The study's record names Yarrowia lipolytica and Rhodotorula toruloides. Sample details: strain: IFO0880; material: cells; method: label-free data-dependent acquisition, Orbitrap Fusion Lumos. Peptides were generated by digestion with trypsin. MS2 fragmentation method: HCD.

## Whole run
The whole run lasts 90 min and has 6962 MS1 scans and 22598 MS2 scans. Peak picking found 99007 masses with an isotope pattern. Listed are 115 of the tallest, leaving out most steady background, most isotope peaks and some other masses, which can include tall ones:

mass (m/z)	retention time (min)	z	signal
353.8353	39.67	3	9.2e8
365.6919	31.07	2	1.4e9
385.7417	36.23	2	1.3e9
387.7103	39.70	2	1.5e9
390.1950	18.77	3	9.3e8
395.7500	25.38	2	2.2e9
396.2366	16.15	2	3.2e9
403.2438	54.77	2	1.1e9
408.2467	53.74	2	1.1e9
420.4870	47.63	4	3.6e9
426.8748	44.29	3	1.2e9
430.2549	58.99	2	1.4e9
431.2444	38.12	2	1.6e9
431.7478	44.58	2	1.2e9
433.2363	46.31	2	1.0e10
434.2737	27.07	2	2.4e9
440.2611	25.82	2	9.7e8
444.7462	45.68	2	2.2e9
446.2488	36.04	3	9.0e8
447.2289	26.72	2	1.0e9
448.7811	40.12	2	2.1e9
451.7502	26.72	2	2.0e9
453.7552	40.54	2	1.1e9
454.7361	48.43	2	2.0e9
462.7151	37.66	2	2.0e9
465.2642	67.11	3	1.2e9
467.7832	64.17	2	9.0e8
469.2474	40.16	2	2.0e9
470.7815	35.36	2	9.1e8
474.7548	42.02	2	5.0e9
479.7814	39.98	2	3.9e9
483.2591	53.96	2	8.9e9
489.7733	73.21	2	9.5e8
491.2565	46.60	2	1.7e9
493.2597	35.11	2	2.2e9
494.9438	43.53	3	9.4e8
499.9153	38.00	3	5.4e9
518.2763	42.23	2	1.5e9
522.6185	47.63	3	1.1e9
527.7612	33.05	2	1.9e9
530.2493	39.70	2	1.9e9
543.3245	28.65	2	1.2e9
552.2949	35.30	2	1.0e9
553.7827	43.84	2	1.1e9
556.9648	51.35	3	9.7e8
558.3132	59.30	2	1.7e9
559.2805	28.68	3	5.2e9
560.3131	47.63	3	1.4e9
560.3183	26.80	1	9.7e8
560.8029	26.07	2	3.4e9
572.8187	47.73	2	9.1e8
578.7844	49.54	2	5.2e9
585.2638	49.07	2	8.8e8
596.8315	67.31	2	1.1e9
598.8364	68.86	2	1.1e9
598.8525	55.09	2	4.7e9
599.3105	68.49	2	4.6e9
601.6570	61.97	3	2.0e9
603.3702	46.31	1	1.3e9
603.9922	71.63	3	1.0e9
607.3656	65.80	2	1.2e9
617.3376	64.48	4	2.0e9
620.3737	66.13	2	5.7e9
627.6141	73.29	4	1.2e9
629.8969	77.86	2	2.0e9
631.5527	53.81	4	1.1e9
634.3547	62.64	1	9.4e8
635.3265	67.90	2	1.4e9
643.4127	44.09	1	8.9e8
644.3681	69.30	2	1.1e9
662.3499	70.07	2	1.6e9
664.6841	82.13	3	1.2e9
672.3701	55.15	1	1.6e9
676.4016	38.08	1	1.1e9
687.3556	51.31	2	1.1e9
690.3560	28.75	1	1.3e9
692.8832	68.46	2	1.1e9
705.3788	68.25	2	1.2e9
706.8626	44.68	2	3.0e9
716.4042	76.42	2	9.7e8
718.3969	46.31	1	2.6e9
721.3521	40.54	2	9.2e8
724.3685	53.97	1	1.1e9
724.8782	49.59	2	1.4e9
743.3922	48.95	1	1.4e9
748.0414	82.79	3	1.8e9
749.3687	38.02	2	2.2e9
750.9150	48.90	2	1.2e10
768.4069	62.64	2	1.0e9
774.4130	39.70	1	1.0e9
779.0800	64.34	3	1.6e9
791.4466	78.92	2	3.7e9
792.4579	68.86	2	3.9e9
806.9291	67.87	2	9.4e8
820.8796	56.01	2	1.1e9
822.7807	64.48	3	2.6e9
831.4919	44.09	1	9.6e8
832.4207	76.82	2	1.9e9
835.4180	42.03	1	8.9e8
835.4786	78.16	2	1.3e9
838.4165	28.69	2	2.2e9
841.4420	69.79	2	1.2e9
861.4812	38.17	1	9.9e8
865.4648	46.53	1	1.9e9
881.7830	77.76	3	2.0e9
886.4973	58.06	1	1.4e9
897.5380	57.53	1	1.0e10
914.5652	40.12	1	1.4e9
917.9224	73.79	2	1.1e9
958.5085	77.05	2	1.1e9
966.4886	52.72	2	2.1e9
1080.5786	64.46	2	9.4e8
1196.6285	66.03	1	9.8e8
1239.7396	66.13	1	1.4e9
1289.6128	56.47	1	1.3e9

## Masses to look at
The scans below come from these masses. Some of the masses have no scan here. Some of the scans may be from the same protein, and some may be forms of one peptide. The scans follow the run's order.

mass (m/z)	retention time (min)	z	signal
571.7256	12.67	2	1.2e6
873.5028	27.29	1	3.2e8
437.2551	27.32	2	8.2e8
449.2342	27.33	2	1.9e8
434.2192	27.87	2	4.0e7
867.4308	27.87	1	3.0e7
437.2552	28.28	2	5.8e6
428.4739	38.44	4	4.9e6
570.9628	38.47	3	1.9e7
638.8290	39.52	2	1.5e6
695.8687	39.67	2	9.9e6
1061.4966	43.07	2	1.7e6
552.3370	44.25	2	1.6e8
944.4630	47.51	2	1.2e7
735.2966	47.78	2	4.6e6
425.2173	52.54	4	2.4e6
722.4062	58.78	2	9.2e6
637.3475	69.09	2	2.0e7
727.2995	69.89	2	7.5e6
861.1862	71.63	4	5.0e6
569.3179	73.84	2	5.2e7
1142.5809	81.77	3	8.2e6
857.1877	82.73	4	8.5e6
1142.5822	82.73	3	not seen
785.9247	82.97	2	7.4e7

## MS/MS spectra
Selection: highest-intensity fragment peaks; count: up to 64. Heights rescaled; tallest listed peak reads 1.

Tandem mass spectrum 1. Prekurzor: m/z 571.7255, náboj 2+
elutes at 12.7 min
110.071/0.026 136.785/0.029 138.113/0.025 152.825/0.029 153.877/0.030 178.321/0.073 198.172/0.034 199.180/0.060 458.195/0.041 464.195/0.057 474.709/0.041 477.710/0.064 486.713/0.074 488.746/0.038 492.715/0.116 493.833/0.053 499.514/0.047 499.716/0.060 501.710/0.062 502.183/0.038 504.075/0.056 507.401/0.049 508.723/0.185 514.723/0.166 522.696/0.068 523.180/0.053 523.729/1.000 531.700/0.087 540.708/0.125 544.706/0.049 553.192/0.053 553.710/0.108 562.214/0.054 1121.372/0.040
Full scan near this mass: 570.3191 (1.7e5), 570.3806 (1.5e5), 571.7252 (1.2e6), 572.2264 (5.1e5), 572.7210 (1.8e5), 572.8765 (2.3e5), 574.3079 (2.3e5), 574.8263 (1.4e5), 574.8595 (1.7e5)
What each peak is: no ion series assigned
Rank 1: no confident match

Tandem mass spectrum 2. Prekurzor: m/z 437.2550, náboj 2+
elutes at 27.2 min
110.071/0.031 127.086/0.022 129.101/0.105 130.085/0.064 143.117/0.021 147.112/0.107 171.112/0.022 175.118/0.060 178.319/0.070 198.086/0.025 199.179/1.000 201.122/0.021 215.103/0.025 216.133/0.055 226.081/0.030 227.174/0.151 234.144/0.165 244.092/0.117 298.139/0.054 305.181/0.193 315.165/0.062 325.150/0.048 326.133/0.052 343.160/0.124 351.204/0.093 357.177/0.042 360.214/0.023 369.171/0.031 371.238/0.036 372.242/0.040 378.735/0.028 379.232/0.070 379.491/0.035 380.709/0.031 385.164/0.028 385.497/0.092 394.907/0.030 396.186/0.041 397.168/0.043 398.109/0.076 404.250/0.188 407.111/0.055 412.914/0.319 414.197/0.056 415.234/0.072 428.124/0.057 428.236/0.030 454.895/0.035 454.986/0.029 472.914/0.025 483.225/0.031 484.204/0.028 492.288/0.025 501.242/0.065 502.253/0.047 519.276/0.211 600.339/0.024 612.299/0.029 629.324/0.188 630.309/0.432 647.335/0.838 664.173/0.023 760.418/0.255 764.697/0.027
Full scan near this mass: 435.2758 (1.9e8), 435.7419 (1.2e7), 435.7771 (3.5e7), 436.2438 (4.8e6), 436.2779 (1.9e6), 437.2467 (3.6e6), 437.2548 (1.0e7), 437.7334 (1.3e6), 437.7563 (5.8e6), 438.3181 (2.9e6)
What each peak is: y1-H2O (129.101) | y1-NH3 (130.085) | internal VA-CO (143.117) | y1 (147.112) | internal VA (171.112) | a2 (199.179) | internal DV (215.103) | y2-H2O (216.133) | b2 (227.174) | y2 (234.144) | internal QD (244.092) | y3 (305.181) | y6-H2O^2+ (315.165) | internal QDV (343.160) | internal IQD (357.177) | y7^2+ (380.709) | y4 (404.250) | internal QDVA (414.197) | y5-NH3 (502.253) | y5 (519.276) | y6-H2O (629.324) | y6-NH3 (630.309) | y6 (647.335) | y7 (760.418)
Rank 1: LIQDVASK (very high)
Protein: BY PROTMAP: gi|472586386|gb|EMS23914.1| protein of chaperonin Cpn60 family [Rhodosporidium toruloides NP11] gi|647397526|emb|CDR40603.1| RHTO0S05e05380g1_1 [Rhodosporidium toruloides] (FGENESH: predicted gene_12.79, A0A0K3CM67)

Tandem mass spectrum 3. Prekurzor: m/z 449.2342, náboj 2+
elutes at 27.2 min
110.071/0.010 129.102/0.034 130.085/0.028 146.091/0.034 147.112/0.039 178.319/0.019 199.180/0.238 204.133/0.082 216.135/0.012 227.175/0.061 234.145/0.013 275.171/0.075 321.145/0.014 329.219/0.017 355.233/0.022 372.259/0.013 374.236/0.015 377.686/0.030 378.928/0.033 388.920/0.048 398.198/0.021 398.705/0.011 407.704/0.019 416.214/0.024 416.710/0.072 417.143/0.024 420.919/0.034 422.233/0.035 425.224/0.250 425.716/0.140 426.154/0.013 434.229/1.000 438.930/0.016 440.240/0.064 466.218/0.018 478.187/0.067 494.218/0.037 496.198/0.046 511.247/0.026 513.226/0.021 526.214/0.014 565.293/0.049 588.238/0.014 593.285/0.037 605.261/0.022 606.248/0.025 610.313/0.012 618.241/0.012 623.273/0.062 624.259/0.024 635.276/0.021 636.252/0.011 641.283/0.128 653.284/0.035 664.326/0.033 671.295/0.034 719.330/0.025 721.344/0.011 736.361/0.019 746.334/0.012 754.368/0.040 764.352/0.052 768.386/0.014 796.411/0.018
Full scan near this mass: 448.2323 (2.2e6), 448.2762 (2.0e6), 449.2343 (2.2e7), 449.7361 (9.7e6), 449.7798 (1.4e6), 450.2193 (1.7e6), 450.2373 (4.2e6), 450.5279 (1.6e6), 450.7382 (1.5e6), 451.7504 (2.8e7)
Compared with scan 2, the neutral mass is about 23.96 Da heavier. The peaks in common include scan 2's b2, y1 and y2. Moved by the same mass: scan 2's y6 to 671.295.
What each peak is: y1-H2O (129.102) | y1-NH3 (130.085) | y1 (147.112) | a2 (199.180) | y2-H2O (216.135) | b2 (227.175) | y2 (234.145) | b3 (355.233) | b4 (494.218) | y5-NH3 (526.214) | a5 (565.293) | b5 (593.285) | y6-H2O (653.284) | b6 (664.326) | y6 (671.295)
Rank 1: LIQDVASK and an aluminium ion in place of three protons (+23.958 Da), position not fixed by the fragments (moderate)
Protein: BY PROTMAP: gi|472586386|gb|EMS23914.1| protein of chaperonin Cpn60 family [Rhodosporidium toruloides NP11] gi|647397526|emb|CDR40603.1| RHTO0S05e05380g1_1 [Rhodosporidium toruloides] (FGENESH: predicted gene_12.79, A0A0K3CM67), if the peptide is right

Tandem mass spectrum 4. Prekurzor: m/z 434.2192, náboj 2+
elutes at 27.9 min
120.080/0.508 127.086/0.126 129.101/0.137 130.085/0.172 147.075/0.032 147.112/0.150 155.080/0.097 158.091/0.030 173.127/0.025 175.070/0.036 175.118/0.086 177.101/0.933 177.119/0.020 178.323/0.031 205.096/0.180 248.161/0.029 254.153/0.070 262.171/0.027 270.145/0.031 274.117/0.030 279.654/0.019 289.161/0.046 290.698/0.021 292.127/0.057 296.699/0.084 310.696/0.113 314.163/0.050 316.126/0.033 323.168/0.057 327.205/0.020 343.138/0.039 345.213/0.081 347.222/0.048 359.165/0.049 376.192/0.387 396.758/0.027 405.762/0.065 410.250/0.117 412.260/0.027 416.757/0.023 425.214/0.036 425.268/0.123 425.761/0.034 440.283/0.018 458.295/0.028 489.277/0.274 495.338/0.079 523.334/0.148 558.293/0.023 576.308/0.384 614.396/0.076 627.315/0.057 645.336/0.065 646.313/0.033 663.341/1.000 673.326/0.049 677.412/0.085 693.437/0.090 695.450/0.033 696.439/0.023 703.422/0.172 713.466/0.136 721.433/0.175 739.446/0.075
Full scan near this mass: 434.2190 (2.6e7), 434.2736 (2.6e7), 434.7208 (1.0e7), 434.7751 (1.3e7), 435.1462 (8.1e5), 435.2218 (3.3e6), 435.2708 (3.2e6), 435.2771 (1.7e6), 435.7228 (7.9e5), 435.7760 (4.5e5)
What each peak is: immonium F (120.080) | internal SS-CO (147.075) | y1-NH3 (158.091) | internal SS (175.070) | y1 (175.118) | a2 (177.101) | b2 (205.096) | b3-H2O (274.117) | y5-H2O^2+ (279.654) | y2 (289.161) | b3 (292.127) | y6-H2O^2+ (323.168) | y3-NH3 (359.165) | y3 (376.192) | prec-H2O^2+ (425.214) | y4 (489.277) | y5-H2O (558.293) | y5 (576.308) | y6-H2O (645.336) | y6-NH3 (646.313) | y6 (663.341)
Rank 1: GFSSLSNR (very high)
Protein: Golgi transport protein Sly1 (Rt10032_c07g3162, A0A511KGV4)
Another precursor seems to contribute: GPVRLPTK/2 at m/z 434.27, with y1 (147.112) | b2 (155.080) | y2 (248.161) | y3 (345.213) | b4 (410.250) | y4 (458.295) | b5 (523.334) | y5 (614.396) | y6 (713.466) | b7 (721.433)

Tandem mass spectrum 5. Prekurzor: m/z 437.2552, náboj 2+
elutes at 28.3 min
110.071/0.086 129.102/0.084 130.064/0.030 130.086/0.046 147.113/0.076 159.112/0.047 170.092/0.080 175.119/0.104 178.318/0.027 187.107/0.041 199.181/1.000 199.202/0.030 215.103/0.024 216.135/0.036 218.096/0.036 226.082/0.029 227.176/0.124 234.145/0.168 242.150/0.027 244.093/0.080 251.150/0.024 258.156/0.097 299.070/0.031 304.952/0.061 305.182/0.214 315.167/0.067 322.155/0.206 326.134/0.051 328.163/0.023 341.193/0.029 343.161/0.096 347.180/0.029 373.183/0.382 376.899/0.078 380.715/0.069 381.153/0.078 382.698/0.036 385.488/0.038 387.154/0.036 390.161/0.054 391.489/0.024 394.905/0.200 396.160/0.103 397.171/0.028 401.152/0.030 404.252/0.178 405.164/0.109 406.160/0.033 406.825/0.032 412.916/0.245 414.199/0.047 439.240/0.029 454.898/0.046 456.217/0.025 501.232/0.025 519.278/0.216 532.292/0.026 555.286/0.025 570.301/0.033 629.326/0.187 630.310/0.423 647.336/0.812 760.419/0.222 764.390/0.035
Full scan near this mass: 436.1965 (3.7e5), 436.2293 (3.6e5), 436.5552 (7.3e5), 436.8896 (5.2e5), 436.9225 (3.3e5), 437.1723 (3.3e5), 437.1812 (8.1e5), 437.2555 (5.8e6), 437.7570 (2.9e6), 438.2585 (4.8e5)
The same precursor as scan 2. The peaks in common include that scan's y1, y2, y3, y4, y5, y6, y7 and y7^2+.
What each peak is: y1-H2O (129.102) | y1-NH3 (130.086) | y1 (147.113) | internal DV-CO (187.107) | a2 (199.181) | internal DV (215.103) | y2-H2O (216.135) | b2 (227.176) | y2 (234.145) | internal IQ (242.150) | internal QD (244.093) | y3 (305.182) | y6-H2O^2+ (315.167) | internal QDV (343.161) | y7^2+ (380.715) | y4 (404.252) | internal QDVA (414.199) | y5 (519.278) | y6-H2O (629.326) | y6-NH3 (630.310) | y6 (647.336) | y7 (760.419)
Rank 1: LIQDVASK (very high)
Protein: BY PROTMAP: gi|472586386|gb|EMS23914.1| protein of chaperonin Cpn60 family [Rhodosporidium toruloides NP11] gi|647397526|emb|CDR40603.1| RHTO0S05e05380g1_1 [Rhodosporidium toruloides] (FGENESH: predicted gene_12.79, A0A0K3CM67)

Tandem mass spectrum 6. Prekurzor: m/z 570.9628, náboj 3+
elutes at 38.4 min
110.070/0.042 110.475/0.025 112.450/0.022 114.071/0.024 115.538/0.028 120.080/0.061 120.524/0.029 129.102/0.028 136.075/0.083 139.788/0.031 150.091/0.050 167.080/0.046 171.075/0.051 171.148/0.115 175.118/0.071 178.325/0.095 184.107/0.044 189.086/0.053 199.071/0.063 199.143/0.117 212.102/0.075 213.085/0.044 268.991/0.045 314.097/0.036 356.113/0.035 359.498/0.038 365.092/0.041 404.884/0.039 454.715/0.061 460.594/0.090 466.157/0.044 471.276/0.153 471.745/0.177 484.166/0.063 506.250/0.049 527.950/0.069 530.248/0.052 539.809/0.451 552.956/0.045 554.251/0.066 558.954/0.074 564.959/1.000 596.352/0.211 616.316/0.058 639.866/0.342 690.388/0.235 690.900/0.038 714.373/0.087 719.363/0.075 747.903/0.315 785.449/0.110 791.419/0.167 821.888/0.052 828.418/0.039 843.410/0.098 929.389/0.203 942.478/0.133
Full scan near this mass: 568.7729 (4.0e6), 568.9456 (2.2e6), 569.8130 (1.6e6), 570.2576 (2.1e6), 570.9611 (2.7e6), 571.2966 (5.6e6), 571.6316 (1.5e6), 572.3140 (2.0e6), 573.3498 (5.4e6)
What each peak is: immonium H (110.070) | y1 (175.118) | a2 (189.086) | b2-H2O (199.071) | b3-H2O (314.097) | b8-H2O^2+ (454.715) | y12^3+ (460.594) | y8^2+ (471.276) | y14^3+ (527.950) | y9^2+ (539.809) | prec-H2O^3+ (564.959) | y10^2+ (596.352) | y11^2+ (639.866) | y12^2+ (690.388) | y13^2+ (747.903) | y7 (785.449) | y14^2+ (791.419)
Rank 1: ESDTSLHRPALESLR (very high)
Protein: 26S proteasome regulatory subunit RPN1 (FGENESH: predicted gene_10.198, A0A0K3CM27)

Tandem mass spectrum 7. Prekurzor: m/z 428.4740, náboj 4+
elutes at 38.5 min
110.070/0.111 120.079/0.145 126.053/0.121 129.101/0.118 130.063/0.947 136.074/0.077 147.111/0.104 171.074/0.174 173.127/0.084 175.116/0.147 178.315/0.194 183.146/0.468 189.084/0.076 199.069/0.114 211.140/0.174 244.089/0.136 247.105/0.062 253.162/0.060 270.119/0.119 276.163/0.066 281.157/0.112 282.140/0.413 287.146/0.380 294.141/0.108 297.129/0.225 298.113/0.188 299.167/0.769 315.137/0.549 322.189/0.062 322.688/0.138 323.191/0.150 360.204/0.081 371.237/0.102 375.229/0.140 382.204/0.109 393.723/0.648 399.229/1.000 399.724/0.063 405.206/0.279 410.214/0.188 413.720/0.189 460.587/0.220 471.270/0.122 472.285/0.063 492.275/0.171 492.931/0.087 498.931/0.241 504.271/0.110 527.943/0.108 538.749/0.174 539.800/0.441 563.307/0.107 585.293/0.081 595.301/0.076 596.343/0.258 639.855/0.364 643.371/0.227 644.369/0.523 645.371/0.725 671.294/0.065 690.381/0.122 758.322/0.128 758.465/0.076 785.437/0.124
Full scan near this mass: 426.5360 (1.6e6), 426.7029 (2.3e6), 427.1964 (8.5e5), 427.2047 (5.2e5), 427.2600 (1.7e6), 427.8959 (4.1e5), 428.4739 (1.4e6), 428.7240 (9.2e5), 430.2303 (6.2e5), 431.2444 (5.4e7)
Same neutral mass as scan 6, at another charge and at about the same time. The peaks in common include scan 6's y7, y8^2+, y9^2+, y10^2+, y11^2+, y12^2+, y12^3+ and y14^3+.
What each peak is: immonium H (110.070) | y1 (175.116) | a2 (189.084) | b2-H2O (199.069) | y9^3+ (360.204) | y3 (375.229) | y12^3+ (460.587) | y8^2+ (471.270) | y13^3+ (498.931) | y4 (504.271) | y14^3+ (527.943) | b10-H2O^2+ (538.749) | y9^2+ (539.800) | y10^2+ (596.343) | y11^2+ (639.855) | y12^2+ (690.381) | y7 (785.437)
Rank 1: ESDTSLHRPALESLR (very high)
Protein: 26S proteasome regulatory subunit RPN1 (FGENESH: predicted gene_10.198, A0A0K3CM27)

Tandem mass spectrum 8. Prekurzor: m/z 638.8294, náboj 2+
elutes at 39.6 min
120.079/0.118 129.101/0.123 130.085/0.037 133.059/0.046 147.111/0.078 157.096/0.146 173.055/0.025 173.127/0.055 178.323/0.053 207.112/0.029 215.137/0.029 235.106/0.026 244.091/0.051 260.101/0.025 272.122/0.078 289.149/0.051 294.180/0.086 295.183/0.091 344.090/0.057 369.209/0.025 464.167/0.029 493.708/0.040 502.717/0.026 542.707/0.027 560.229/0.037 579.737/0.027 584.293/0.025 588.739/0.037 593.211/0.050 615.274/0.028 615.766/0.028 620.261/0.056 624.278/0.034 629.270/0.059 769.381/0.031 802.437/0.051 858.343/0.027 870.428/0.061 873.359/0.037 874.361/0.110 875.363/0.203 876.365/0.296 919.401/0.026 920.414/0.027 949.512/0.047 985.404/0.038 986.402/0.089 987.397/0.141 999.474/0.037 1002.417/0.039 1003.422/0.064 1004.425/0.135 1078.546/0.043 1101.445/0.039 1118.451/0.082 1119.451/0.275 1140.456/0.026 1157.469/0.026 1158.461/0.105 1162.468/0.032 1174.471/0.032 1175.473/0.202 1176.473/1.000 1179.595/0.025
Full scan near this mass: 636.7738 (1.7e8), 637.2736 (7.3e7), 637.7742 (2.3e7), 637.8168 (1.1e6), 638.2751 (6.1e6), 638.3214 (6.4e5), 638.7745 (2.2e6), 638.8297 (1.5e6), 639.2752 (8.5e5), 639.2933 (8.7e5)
What each peak is: immonium F (120.079) | y8 (802.437) | y9 (949.512) | y10 (1078.546) | y11 (1179.595)
Rank 1: PTEFTTTPAGVR (high)
Protein: Catabolic 3-dehydroquinase (FGENESH: predicted gene_13.120, A0A0K3CLA3)

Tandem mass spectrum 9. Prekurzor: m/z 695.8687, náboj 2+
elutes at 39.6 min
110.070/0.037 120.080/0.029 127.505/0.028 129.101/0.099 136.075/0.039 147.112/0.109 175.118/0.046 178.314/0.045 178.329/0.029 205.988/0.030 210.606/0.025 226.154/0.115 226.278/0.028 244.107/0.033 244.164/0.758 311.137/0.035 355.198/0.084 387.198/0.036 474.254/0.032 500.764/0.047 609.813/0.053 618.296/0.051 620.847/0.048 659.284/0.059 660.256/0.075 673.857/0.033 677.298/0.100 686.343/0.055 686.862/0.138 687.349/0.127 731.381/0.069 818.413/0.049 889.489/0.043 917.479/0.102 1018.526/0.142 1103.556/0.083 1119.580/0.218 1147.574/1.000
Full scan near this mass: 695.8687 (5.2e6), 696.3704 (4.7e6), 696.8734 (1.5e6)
What each peak is: immonium F (120.080) | y1-H2O (129.101) | y1 (147.112) | y2-H2O (226.154) | y2 (244.164) | y3-H2O (355.198) | y4 (474.254) | b9-H2O^2+ (500.764) | b5 (618.296) | prec-H2O^2+ (686.862) | prec-NH3^2+ (687.349) | b6 (731.381) | b7 (818.413) | a8 (889.489) | b8 (917.479) | b9 (1018.526) | a10 (1119.580) | b10 (1147.574)
Rank 1: RFGQELSVTEPK (very high)
Protein: 26S proteasome regulatory subunit RPN1 (FGENESH: predicted gene_10.198, A0A0K3CM27)

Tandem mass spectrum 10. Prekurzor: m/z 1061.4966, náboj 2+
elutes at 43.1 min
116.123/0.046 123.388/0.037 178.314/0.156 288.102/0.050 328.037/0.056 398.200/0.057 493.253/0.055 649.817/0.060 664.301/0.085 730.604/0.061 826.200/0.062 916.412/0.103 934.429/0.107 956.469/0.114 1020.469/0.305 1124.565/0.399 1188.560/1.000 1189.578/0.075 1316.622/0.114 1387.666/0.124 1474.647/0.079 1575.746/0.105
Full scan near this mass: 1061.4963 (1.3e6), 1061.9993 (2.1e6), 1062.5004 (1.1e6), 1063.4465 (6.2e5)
What each peak is: b3-H2O (288.102) | y13-H2O^2+ (649.817) | y6 (664.301) | b10-H2O (916.412) | b10 (934.429) | y10 (1020.469) | y12-CH4SO (1124.565) | y12 (1188.560) | y13 (1316.622) | b15 (1387.666) | y16 (1575.746)
Rank 1: MSSLGATSAQPAPSTAGGDLM(+15.99)R (high)
Protein: a variant or close relative of Golgi transport protein Sly1 (Rt10032_c07g3162, A0A511KGV4)

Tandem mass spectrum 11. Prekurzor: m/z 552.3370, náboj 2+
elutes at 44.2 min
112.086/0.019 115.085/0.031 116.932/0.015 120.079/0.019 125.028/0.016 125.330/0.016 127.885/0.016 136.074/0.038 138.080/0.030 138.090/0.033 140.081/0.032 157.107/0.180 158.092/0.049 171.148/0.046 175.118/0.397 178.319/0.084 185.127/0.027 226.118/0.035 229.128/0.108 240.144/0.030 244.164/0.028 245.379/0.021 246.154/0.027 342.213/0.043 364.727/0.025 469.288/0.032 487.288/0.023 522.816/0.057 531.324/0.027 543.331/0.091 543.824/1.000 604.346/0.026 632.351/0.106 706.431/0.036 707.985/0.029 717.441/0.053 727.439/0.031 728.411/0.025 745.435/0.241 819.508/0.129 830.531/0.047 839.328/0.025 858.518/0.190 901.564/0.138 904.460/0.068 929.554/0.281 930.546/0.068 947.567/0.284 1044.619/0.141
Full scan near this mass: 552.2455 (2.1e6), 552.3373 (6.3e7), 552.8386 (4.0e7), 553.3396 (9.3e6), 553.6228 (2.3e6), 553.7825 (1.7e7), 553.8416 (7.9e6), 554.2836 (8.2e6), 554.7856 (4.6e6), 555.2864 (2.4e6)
What each peak is: immonium R-NH3 (112.086) | immonium Y (136.074) | y1-H2O (157.107) | y1-NH3 (158.092) | y1 (175.118) | internal LA (185.127) | y2-NH3 (229.128) | y2 (246.154) | y3-NH3 (342.213) | b4 (469.288) | prec-H2O^2+ (543.331) | prec-NH3^2+ (543.824) | b5 (632.351) | y6 (706.431) | a6 (717.441) | b6-NH3 (728.411) | b6 (745.435) | y7 (819.508) | b7 (858.518) | a8 (901.564) | b8 (929.554) | y8-NH3 (930.546) | y8 (947.567)
Rank 1: RQLAYILAR (very high)
Protein: 26S proteasome regulatory subunit RPN1 (FGENESH: predicted gene_10.198, A0A0K3CM27)

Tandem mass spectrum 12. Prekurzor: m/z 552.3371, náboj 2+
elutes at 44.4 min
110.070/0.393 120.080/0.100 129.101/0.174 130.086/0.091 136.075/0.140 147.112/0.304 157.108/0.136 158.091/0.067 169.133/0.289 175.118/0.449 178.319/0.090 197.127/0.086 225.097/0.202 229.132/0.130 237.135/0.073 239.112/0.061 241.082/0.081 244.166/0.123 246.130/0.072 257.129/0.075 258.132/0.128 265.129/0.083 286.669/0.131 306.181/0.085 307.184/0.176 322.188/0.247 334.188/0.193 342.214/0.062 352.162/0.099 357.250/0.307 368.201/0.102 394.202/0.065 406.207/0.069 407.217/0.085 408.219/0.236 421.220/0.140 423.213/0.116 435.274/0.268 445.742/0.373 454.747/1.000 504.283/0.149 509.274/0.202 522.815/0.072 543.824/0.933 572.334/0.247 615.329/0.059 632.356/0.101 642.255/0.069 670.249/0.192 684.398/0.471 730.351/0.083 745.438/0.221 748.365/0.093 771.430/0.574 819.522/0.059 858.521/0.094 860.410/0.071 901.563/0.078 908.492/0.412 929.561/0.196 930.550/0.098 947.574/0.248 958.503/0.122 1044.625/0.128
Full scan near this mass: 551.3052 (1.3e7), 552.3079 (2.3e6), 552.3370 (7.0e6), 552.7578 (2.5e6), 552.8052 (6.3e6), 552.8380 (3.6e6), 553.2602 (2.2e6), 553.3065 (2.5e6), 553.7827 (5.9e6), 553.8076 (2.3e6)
Same precursor as scan 11 and at about the same time. Recurring here: that scan's b5, b6, b7, b8, y1, y7 and y8.
What each peak is: immonium Y (136.075) | y1-H2O (157.108) | y1-NH3 (158.091) | y1 (175.118) | y2-NH3 (229.132) | y3-NH3 (342.214) | prec-NH3^2+ (543.824) | b5-NH3 (615.329) | b5 (632.356) | b6 (745.438) | y7 (819.522) | b7 (858.521) | a8 (901.563) | b8 (929.561) | y8-NH3 (930.550) | y8 (947.574)
Rank 1: RQLAYILAR (very high)
Protein: 26S proteasome regulatory subunit RPN1 (FGENESH: predicted gene_10.198, A0A0K3CM27)

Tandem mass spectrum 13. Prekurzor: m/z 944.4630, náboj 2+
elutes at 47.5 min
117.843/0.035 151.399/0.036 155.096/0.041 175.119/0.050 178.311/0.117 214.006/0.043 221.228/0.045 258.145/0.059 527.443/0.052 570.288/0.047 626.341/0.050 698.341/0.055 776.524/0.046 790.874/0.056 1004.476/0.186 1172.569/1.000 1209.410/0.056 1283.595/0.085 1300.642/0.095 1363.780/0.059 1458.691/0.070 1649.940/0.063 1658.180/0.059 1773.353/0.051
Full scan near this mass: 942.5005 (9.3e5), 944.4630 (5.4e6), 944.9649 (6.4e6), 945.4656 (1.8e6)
What each peak is: y1 (175.119) | b3 (258.145) | b7-H2O (570.288) | b8-H2O (698.341) | y10 (1004.476) | y12 (1172.569) | y13-NH3 (1283.595) | y13 (1300.642) | y15 (1458.691)
Rank 1: SLGATSAQPAPSTAGGDLMR (high)
Protein: a variant or close relative of Golgi transport protein Sly1 (Rt10032_c07g3162, A0A511KGV4)

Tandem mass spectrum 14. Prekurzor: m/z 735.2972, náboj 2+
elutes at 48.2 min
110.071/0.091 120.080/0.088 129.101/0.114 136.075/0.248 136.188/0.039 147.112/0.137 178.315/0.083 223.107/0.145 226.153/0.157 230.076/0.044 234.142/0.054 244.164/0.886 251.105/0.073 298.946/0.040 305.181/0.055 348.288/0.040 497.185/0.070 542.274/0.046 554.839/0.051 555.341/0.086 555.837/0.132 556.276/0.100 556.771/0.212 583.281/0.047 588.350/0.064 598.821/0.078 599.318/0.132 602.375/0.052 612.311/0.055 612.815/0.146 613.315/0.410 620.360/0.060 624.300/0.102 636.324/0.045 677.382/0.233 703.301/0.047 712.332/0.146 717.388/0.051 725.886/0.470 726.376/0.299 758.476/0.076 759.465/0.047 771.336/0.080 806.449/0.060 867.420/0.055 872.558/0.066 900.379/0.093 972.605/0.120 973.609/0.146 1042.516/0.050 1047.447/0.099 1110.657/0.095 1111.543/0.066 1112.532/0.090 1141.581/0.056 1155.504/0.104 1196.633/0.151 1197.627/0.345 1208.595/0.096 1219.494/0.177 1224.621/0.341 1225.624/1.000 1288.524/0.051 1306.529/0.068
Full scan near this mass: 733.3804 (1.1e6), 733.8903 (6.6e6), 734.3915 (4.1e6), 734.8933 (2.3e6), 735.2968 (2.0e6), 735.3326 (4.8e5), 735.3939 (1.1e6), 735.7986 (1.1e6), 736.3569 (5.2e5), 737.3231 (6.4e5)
What each peak is: immonium F (120.080) | y1-H2O (129.101) | immonium Y (136.075) | y1 (147.112) | a2 (223.107) | y2 (234.142) | b2 (251.105) | y3 (305.181) | y6 (624.300) | prec-CH4SO^2+ (703.301) | y7 (771.336) | y8 (900.379) | y9 (1047.447) | y11-CH4SO (1155.504) | y11 (1219.494) | y12-H2O (1288.524) | y12 (1306.529)
Rank 1: YSGDFEM(+15.99)GFDASK (very high)
Protein: BY PROTMAP: gi|472586386|gb|EMS23914.1| protein of chaperonin Cpn60 family [Rhodosporidium toruloides NP11] gi|647397526|emb|CDR40603.1| RHTO0S05e05380g1_1 [Rhodosporidium toruloides] (FGENESH: predicted gene_12.79, A0A0K3CM67)

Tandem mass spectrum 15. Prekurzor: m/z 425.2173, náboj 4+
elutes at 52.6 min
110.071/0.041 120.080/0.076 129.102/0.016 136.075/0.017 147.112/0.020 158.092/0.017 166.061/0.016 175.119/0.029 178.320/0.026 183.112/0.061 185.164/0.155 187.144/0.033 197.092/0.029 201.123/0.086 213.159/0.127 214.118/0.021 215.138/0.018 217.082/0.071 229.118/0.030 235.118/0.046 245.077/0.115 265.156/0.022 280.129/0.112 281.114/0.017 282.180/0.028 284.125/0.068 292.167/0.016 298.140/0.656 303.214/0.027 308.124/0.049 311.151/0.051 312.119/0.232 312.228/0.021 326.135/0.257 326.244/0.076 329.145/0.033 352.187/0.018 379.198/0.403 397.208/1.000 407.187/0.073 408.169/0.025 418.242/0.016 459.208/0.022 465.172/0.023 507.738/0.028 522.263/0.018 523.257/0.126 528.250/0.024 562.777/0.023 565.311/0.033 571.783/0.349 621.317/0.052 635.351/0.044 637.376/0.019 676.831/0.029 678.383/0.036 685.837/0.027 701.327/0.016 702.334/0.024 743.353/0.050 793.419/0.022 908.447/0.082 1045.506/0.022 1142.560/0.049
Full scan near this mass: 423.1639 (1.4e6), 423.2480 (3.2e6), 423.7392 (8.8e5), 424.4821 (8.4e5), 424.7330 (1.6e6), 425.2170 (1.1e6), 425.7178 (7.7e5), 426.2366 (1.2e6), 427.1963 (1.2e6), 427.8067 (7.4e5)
What each peak is: immonium H (110.071) | immonium F (120.080) | y1-H2O (129.102) | y1 (147.112) | a2 (185.164) | internal LD-CO (201.123) | b2 (213.159) | internal DE-CO (217.082) | internal LD (229.118) | internal PH (235.118) | internal DE (245.077) | y2 (303.214) | y3 (418.242) | internal PHDN(+0.98) (465.172) | y8^2+ (523.257) | y9-H2O^2+ (562.777) | y4 (565.311) | y9^2+ (571.783) | y10^2+ (621.317) | y11-H2O^2+ (676.831) | y11^2+ (685.837) | y12^2+ (743.353) | y6 (793.419) | y7 (908.447) | y8 (1045.506) | y9 (1142.560)
Rank 1: VLDEVPHDN(+0.98)LFDRK (very high)
Protein: BY PROTMAP: gi|472586386|gb|EMS23914.1| protein of chaperonin Cpn60 family [Rhodosporidium toruloides NP11] gi|647397526|emb|CDR40603.1| RHTO0S05e05380g1_1 [Rhodosporidium toruloides] (FGENESH: predicted gene_12.79, A0A0K3CM67)

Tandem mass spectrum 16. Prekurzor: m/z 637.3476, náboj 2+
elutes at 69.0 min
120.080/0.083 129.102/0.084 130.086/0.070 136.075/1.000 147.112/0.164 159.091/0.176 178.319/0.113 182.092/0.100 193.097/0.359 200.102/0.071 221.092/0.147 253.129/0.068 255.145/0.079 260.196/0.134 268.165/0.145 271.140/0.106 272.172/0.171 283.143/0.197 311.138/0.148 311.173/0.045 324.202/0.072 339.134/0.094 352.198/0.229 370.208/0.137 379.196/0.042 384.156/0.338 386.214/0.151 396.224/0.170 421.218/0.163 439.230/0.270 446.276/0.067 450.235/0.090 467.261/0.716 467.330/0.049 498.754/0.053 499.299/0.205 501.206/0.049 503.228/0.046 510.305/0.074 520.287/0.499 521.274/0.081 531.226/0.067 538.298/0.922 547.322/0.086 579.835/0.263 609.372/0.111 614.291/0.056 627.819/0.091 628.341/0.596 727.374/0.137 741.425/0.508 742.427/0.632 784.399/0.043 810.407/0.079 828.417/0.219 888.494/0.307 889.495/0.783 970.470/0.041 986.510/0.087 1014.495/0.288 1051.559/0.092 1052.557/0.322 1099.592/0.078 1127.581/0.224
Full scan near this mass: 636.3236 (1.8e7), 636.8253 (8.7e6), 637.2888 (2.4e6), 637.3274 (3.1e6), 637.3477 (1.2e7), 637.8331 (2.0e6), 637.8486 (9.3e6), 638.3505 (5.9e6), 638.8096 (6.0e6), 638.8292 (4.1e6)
What each peak is: y1-H2O (129.102) | y1-NH3 (130.086) | y1 (147.112) | immonium W (159.091) | y2 (260.196) | y3 (446.276) | b8-H2O^2+ (498.754) | b4 (501.206) | y4 (547.322) | y9^2+ (579.835) | b5 (614.291) | prec-H2O^2+ (628.341) | b6 (727.374) | b7-H2O (810.407) | b7 (828.417) | a8 (986.510) | b8 (1014.495) | a9 (1099.592) | b9 (1127.581)
Rank 1: DRNDLITWLK (very high)
Protein: Cytochrome c-like domain-containing protein (AAT19DRAFT_8802, A0A061AQ74)
Another precursor seems to contribute: GYYFIEINPR/2 at m/z 636.32, with b2 (221.092) | y2 (272.172) | b3 (384.156) | y3 (386.214) | y4 (499.299) | b4 (531.226) | y6 (741.425) | y7 (888.494) | y8 (1051.559)

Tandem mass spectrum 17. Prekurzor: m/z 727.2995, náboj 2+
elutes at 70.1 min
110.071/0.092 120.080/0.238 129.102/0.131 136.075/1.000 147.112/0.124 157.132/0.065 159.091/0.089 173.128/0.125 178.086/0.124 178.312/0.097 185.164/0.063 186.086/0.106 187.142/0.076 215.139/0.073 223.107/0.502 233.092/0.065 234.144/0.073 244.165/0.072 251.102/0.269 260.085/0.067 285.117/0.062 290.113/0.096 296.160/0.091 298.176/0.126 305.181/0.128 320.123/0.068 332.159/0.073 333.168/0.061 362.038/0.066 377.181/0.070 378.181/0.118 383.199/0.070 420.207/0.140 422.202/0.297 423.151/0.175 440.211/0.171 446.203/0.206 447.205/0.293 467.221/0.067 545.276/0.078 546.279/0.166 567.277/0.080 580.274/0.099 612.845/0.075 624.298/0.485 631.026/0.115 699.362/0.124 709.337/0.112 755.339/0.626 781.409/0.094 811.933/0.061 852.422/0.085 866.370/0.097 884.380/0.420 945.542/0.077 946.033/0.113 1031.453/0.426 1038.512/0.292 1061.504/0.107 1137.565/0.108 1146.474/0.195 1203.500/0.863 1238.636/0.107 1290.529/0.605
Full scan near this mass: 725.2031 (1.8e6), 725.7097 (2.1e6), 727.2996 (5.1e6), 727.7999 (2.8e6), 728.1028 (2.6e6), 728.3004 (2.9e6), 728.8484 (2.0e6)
Against scan 14, this peptide measures about 16.00 Da lighter. The peaks in common include scan 14's b2, y1, y2, y3 and y6. Shifted by that mass: scan 14's y7 to 755.339, y8 to 884.380, y9 to 1031.453, y11 to 1203.500, y12 to 1290.529.
What each peak is: immonium F (120.080) | y1-H2O (129.102) | immonium Y (136.075) | y1 (147.112) | a2 (223.107) | b2-H2O (233.092) | y2 (234.144) | b2 (251.102) | internal SGD (260.085) | b3-H2O (290.113) | y3 (305.181) | internal GDF (320.123) | y4 (420.207) | b4 (423.151) | y5 (567.277) | y6 (624.298) | y7 (755.339) | y8-H2O (866.370) | y8 (884.380) | y9 (1031.453) | y10 (1146.474) | y11 (1203.500) | y12 (1290.529)
Rank 1: YSGDFEMGFDASK (very high)
Protein: BY PROTMAP: gi|472586386|gb|EMS23914.1| protein of chaperonin Cpn60 family [Rhodosporidium toruloides NP11] gi|647397526|emb|CDR40603.1| RHTO0S05e05380g1_1 [Rhodosporidium toruloides] (FGENESH: predicted gene_12.79, A0A0K3CM67)

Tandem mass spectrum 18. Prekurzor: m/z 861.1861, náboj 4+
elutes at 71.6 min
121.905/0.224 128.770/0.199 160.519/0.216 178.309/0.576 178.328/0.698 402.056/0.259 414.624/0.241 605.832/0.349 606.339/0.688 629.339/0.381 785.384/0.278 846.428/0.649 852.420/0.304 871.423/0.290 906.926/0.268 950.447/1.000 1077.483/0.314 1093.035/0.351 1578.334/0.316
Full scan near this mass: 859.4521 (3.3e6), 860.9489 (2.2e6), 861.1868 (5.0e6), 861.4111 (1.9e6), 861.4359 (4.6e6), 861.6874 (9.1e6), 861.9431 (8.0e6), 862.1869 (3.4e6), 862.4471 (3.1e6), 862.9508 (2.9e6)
What each peak is: b12^2+ (629.339) | b8 (846.428) | y16^2+ (871.423) | y17^2+ (906.926) | y18^2+ (950.447) | y21^2+ (1093.035)
Rank 1: RAITTSSEIAQVATISANGDEHVGNLIAQAM(+15.99)EK (low)
Protein: BY PROTMAP: gi|472586386|gb|EMS23914.1| protein of chaperonin Cpn60 family [Rhodosporidium toruloides NP11] gi|647397526|emb|CDR40603.1| RHTO0S05e05380g1_1 [Rhodosporidium toruloides] (FGENESH: predicted gene_12.79, A0A0K3CM67), if the peptide is right

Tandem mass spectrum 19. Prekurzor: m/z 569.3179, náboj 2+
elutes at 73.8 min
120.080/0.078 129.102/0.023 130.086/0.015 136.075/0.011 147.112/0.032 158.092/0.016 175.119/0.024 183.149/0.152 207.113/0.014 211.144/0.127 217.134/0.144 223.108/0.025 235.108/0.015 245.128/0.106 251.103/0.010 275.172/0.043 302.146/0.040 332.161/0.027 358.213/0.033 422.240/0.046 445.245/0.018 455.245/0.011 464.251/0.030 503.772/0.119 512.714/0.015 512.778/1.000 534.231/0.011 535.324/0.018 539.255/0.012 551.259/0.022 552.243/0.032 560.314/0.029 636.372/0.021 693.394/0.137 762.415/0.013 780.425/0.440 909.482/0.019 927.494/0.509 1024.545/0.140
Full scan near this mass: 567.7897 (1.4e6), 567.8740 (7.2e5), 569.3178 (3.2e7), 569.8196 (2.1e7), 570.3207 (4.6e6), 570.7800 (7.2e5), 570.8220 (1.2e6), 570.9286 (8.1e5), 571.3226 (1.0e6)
What each peak is: immonium F (120.080) | y1-H2O (129.102) | y1-NH3 (130.086) | y1 (147.112) | a2 (183.149) | internal FS-CO (207.113) | b2 (211.144) | internal PF-CO (217.134) | internal FS (235.108) | internal PF (245.128) | y3 (275.172) | internal PFS (332.161) | b3 (358.213) | y4 (422.240) | b4 (445.245) | y9-H2O^2+ (455.245) | y9^2+ (464.251) | y10-H2O^2+ (503.772) | y10^2+ (512.778) | y5 (535.324) | prec-H2O^2+ (560.314) | y6 (636.372) | y7 (693.394) | y8-H2O (762.415) | y8 (780.425) | y9-H2O (909.482) | y9 (927.494) | y10 (1024.545)
Rank 1: LPFSGTLFGAK (very high)
Protein: Diacylglycerol kinase (CDK1, A0A2Z6EYU8)

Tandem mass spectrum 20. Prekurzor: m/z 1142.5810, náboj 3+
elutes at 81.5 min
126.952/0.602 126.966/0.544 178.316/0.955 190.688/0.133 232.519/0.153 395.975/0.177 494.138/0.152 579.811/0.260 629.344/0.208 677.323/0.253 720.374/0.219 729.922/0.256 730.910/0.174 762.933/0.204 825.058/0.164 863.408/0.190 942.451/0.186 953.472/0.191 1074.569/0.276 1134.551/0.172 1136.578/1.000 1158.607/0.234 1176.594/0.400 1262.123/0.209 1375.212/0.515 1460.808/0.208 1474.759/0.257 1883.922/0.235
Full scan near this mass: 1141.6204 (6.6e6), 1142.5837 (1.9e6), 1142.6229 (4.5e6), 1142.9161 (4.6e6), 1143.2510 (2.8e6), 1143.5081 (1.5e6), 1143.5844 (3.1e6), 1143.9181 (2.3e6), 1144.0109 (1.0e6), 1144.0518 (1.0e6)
What each peak is: b11^2+ (579.811) | b12^2+ (629.344) | y6 (677.323) | y13^2+ (720.374) | b15-H2O^2+ (762.933) | y16^2+ (863.408) | y18^2+ (942.451) | y10 (1074.569) | y22^2+ (1134.551) | prec-H2O^3+ (1136.578) | b11 (1158.607) | b23^2+ (1176.594) | b25^2+ (1262.123) | b27^2+ (1375.212) | b29^2+ (1474.759) | y18 (1883.922)
Rank 1: RAITTSSEIAQVATISANGDEHVGNLIAQAMEK (high)
Protein: BY PROTMAP: gi|472586386|gb|EMS23914.1| protein of chaperonin Cpn60 family [Rhodosporidium toruloides NP11] gi|647397526|emb|CDR40603.1| RHTO0S05e05380g1_1 [Rhodosporidium toruloides] (FGENESH: predicted gene_12.79, A0A0K3CM67)

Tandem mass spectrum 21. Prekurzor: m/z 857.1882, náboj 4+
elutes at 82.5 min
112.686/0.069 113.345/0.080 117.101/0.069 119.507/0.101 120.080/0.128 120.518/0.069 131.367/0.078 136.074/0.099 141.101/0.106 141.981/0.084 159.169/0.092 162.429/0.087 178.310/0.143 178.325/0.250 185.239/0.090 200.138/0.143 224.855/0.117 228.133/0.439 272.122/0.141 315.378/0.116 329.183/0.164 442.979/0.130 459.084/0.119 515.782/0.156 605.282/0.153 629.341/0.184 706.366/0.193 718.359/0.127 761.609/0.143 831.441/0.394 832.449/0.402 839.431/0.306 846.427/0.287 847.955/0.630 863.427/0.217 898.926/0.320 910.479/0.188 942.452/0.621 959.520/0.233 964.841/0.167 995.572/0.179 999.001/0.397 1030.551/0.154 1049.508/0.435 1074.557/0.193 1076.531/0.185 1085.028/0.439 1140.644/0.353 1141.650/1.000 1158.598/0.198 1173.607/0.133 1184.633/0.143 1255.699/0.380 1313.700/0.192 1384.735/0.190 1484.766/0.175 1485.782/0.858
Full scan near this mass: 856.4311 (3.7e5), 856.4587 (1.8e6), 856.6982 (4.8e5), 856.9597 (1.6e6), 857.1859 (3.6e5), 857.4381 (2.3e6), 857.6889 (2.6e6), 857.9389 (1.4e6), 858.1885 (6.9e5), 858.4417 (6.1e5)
The same neutral mass as scan 20, at another charge. Shared peaks include scan 20's b11, b12^2+, y10, y16^2+ and y18^2+.
What each peak is: b10^2+ (515.782) | b12^2+ (629.341) | b8 (846.427) | y16^2+ (863.427) | y17^2+ (898.926) | y18^2+ (942.452) | b9 (959.520) | y19^2+ (999.001) | b10 (1030.551) | y20^2+ (1049.508) | y10 (1074.557) | y21-NH3^2+ (1076.531) | y21^2+ (1085.028) | b11 (1158.598) | y11 (1173.607)
Rank 1: RAITTSSEIAQVATISANGDEHVGNLIAQAMEK (high)
Protein: BY PROTMAP: gi|472586386|gb|EMS23914.1| protein of chaperonin Cpn60 family [Rhodosporidium toruloides NP11] gi|647397526|emb|CDR40603.1| RHTO0S05e05380g1_1 [Rhodosporidium toruloides] (FGENESH: predicted gene_12.79, A0A0K3CM67)

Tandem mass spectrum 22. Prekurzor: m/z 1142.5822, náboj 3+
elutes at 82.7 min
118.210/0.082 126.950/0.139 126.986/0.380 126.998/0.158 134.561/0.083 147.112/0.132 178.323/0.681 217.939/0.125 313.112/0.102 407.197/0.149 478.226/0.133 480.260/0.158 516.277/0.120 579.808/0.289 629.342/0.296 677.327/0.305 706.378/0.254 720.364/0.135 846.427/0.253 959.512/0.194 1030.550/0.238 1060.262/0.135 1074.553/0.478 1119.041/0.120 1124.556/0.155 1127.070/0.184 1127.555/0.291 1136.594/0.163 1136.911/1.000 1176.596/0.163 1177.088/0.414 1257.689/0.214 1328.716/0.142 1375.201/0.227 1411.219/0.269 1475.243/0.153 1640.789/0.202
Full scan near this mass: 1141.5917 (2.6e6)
The same neutral mass as scan 21, at another charge and at about the same time. Shared peaks include that scan's b8, b9, b10, b12^2+ and y10.
What each peak is: y1 (147.112) | y3 (407.197) | y4 (478.226) | b9^2+ (480.260) | b11^2+ (579.808) | b12^2+ (629.342) | y6 (677.327) | b14-H2O^2+ (706.378) | y13^2+ (720.364) | b8 (846.427) | b9 (959.512) | b10 (1030.550) | y10 (1074.553) | b22^2+ (1127.070) | prec-H2O^3+ (1136.594) | prec-NH3^3+ (1136.911) | b23^2+ (1176.596) | b23^2+ iso1 (1177.088) | b12 (1257.689) | b13 (1328.716) | b27^2+ (1375.201)
Rank 1: RAITTSSEIAQVATISANGDEHVGNLIAQAMEK (high)
Protein: BY PROTMAP: gi|472586386|gb|EMS23914.1| protein of chaperonin Cpn60 family [Rhodosporidium toruloides NP11] gi|647397526|emb|CDR40603.1| RHTO0S05e05380g1_1 [Rhodosporidium toruloides] (FGENESH: predicted gene_12.79, A0A0K3CM67)

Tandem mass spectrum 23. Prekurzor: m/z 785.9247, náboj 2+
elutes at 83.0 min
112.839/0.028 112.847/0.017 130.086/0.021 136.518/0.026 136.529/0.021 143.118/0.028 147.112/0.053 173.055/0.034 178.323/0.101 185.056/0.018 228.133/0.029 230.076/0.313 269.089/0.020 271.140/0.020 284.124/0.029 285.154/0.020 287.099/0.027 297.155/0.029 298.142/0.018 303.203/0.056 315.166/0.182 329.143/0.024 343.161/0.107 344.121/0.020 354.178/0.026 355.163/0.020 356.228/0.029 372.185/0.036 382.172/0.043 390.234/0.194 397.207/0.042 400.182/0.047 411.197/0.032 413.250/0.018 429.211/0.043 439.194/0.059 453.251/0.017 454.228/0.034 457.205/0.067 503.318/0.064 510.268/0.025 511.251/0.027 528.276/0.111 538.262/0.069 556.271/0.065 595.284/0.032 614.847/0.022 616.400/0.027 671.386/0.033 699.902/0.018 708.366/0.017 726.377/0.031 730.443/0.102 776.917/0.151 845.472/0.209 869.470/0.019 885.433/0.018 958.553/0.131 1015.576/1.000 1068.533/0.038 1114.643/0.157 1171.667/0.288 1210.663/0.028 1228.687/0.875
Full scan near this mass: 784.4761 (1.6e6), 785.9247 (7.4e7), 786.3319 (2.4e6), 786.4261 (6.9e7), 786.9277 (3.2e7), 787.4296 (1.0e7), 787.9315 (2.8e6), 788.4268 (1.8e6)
What each peak is: y1-NH3 (130.086) | y1 (147.112) | b2 (173.055) | internal NL (228.133) | b3 (230.076) | internal GGVG (271.140) | internal GGIG (285.154) | y3 (303.203) | a4 (315.166) | b4 (343.161) | a5 (372.185) | b5-H2O (382.172) | y4 (390.234) | b5 (400.182) | a6 (429.211) | b6-H2O (439.194) | b6 (457.205) | y5 (503.318) | a7 (528.276) | b7-H2O (538.262) | b7 (556.271) | b8-H2O (595.284) | y13^2+ (614.847) | y6 (616.400) | y14^2+ (671.386) | y15^2+ (699.902) | b9-H2O (708.366) | b9 (726.377) | y7 (730.443) | prec-H2O^2+ (776.917) | y8 (845.472) | y9 (958.553) | y10 (1015.576) | b12 (1068.533) | y11 (1114.643) | y12 (1171.667) | y13 (1228.687)
Rank 1: DGGIGGVGLDNLISGVK (very high)
Protein: Golgi transport protein Sly1 (Rt10032_c07g3162, A0A511KGV4)

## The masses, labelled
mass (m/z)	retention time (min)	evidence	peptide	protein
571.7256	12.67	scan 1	unknown	-
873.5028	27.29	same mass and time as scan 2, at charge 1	LIQDVASK	BY PROTMAP: gi|472586386|gb|EMS23914.1| protein of chaperonin Cpn60 family [Rhodosporidium toruloides NP11] gi|647397526|emb|CDR40603.1| RHTO0S05e05380g1_1 [Rhodosporidium toruloides] (A0A0K3CM67)
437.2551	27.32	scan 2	LIQDVASK	BY PROTMAP: gi|472586386|gb|EMS23914.1| protein of chaperonin Cpn60 family [Rhodosporidium toruloides NP11] gi|647397526|emb|CDR40603.1| RHTO0S05e05380g1_1 [Rhodosporidium toruloides] (A0A0K3CM67)
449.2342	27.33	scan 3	LIQDVASK + an aluminium ion in place of three protons (+23.958 Da) (site open) (uncertain)	BY PROTMAP: gi|472586386|gb|EMS23914.1| protein of chaperonin Cpn60 family [Rhodosporidium toruloides NP11] gi|647397526|emb|CDR40603.1| RHTO0S05e05380g1_1 [Rhodosporidium toruloides] (A0A0K3CM67), if the peptide is right
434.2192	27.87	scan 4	GFSSLSNR	Golgi transport protein Sly1 (A0A511KGV4)
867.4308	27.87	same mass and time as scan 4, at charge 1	GFSSLSNR	Golgi transport protein Sly1 (A0A511KGV4)
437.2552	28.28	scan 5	LIQDVASK	BY PROTMAP: gi|472586386|gb|EMS23914.1| protein of chaperonin Cpn60 family [Rhodosporidium toruloides NP11] gi|647397526|emb|CDR40603.1| RHTO0S05e05380g1_1 [Rhodosporidium toruloides] (A0A0K3CM67)
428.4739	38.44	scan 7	ESDTSLHRPALESLR	26S proteasome regulatory subunit RPN1 (A0A0K3CM27)
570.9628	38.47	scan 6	ESDTSLHRPALESLR	26S proteasome regulatory subunit RPN1 (A0A0K3CM27)
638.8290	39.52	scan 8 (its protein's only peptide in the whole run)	PTEFTTTPAGVR	Catabolic 3-dehydroquinase (A0A0K3CLA3) (rests on one peptide)
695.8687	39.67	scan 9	RFGQELSVTEPK	26S proteasome regulatory subunit RPN1 (A0A0K3CM27)
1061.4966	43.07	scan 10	MSSLGATSAQPAPSTAGGDLM(+15.99)R	a variant or close relative of Golgi transport protein Sly1 (A0A511KGV4)
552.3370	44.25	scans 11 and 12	RQLAYILAR	26S proteasome regulatory subunit RPN1 (A0A0K3CM27)
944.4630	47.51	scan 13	SLGATSAQPAPSTAGGDLMR	a variant or close relative of Golgi transport protein Sly1 (A0A511KGV4)
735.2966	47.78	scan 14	YSGDFEM(+15.99)GFDASK	BY PROTMAP: gi|472586386|gb|EMS23914.1| protein of chaperonin Cpn60 family [Rhodosporidium toruloides NP11] gi|647397526|emb|CDR40603.1| RHTO0S05e05380g1_1 [Rhodosporidium toruloides] (A0A0K3CM67)
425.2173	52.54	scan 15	VLDEVPHDN(+0.98)LFDRK	BY PROTMAP: gi|472586386|gb|EMS23914.1| protein of chaperonin Cpn60 family [Rhodosporidium toruloides NP11] gi|647397526|emb|CDR40603.1| RHTO0S05e05380g1_1 [Rhodosporidium toruloides] (A0A0K3CM67)
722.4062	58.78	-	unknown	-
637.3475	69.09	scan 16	DRNDLITWLK	Cytochrome c-like domain-containing protein (A0A061AQ74)
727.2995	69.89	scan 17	YSGDFEMGFDASK	BY PROTMAP: gi|472586386|gb|EMS23914.1| protein of chaperonin Cpn60 family [Rhodosporidium toruloides NP11] gi|647397526|emb|CDR40603.1| RHTO0S05e05380g1_1 [Rhodosporidium toruloides] (A0A0K3CM67)
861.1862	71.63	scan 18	RAITTSSEIAQVATISANGDEHVGNLIAQAM(+15.99)EK (uncertain)	BY PROTMAP: gi|472586386|gb|EMS23914.1| protein of chaperonin Cpn60 family [Rhodosporidium toruloides NP11] gi|647397526|emb|CDR40603.1| RHTO0S05e05380g1_1 [Rhodosporidium toruloides] (A0A0K3CM67), if the peptide is right
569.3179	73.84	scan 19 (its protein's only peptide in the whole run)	LPFSGTLFGAK	CDK1 (rests on one peptide)
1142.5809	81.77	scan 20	RAITTSSEIAQVATISANGDEHVGNLIAQAMEK	BY PROTMAP: gi|472586386|gb|EMS23914.1| protein of chaperonin Cpn60 family [Rhodosporidium toruloides NP11] gi|647397526|emb|CDR40603.1| RHTO0S05e05380g1_1 [Rhodosporidium toruloides] (A0A0K3CM67)
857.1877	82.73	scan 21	RAITTSSEIAQVATISANGDEHVGNLIAQAMEK	BY PROTMAP: gi|472586386|gb|EMS23914.1| protein of chaperonin Cpn60 family [Rhodosporidium toruloides NP11] gi|647397526|emb|CDR40603.1| RHTO0S05e05380g1_1 [Rhodosporidium toruloides] (A0A0K3CM67)
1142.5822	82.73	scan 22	RAITTSSEIAQVATISANGDEHVGNLIAQAMEK	BY PROTMAP: gi|472586386|gb|EMS23914.1| protein of chaperonin Cpn60 family [Rhodosporidium toruloides NP11] gi|647397526|emb|CDR40603.1| RHTO0S05e05380g1_1 [Rhodosporidium toruloides] (A0A0K3CM67)
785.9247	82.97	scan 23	DGGIGGVGLDNLISGVK	Golgi transport protein Sly1 (A0A511KGV4)

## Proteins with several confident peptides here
- Scans 2, 5, 14, 15, 17, 20, 21 and 22: 4 peptides of BY PROTMAP: gi|472586386|gb|EMS23914.1| protein of chaperonin Cpn60 family [Rhodosporidium toruloides NP11] gi|647397526|emb|CDR40603.1| RHTO0S05e05380g1_1 [Rhodosporidium toruloides] (FGENESH: predicted gene_12.79, A0A0K3CM67). These scans cover residues 96-103, 159-191, 449-462 and 498-510 of its 575 residues. Scans 3 and 18 may belong here too.
- Scans 4, 10, 13 and 23: 4 peptides of Golgi transport protein Sly1 (Rt10032_c07g3162, A0A511KGV4) or of its close relatives.
- Scans 6, 7, 9, 11 and 12: 3 peptides of 26S proteasome regulatory subunit RPN1 (FGENESH: predicted gene_10.198, A0A0K3CM27). These scans cover residues 65-79, 339-347 and 374-385 of its 940 residues.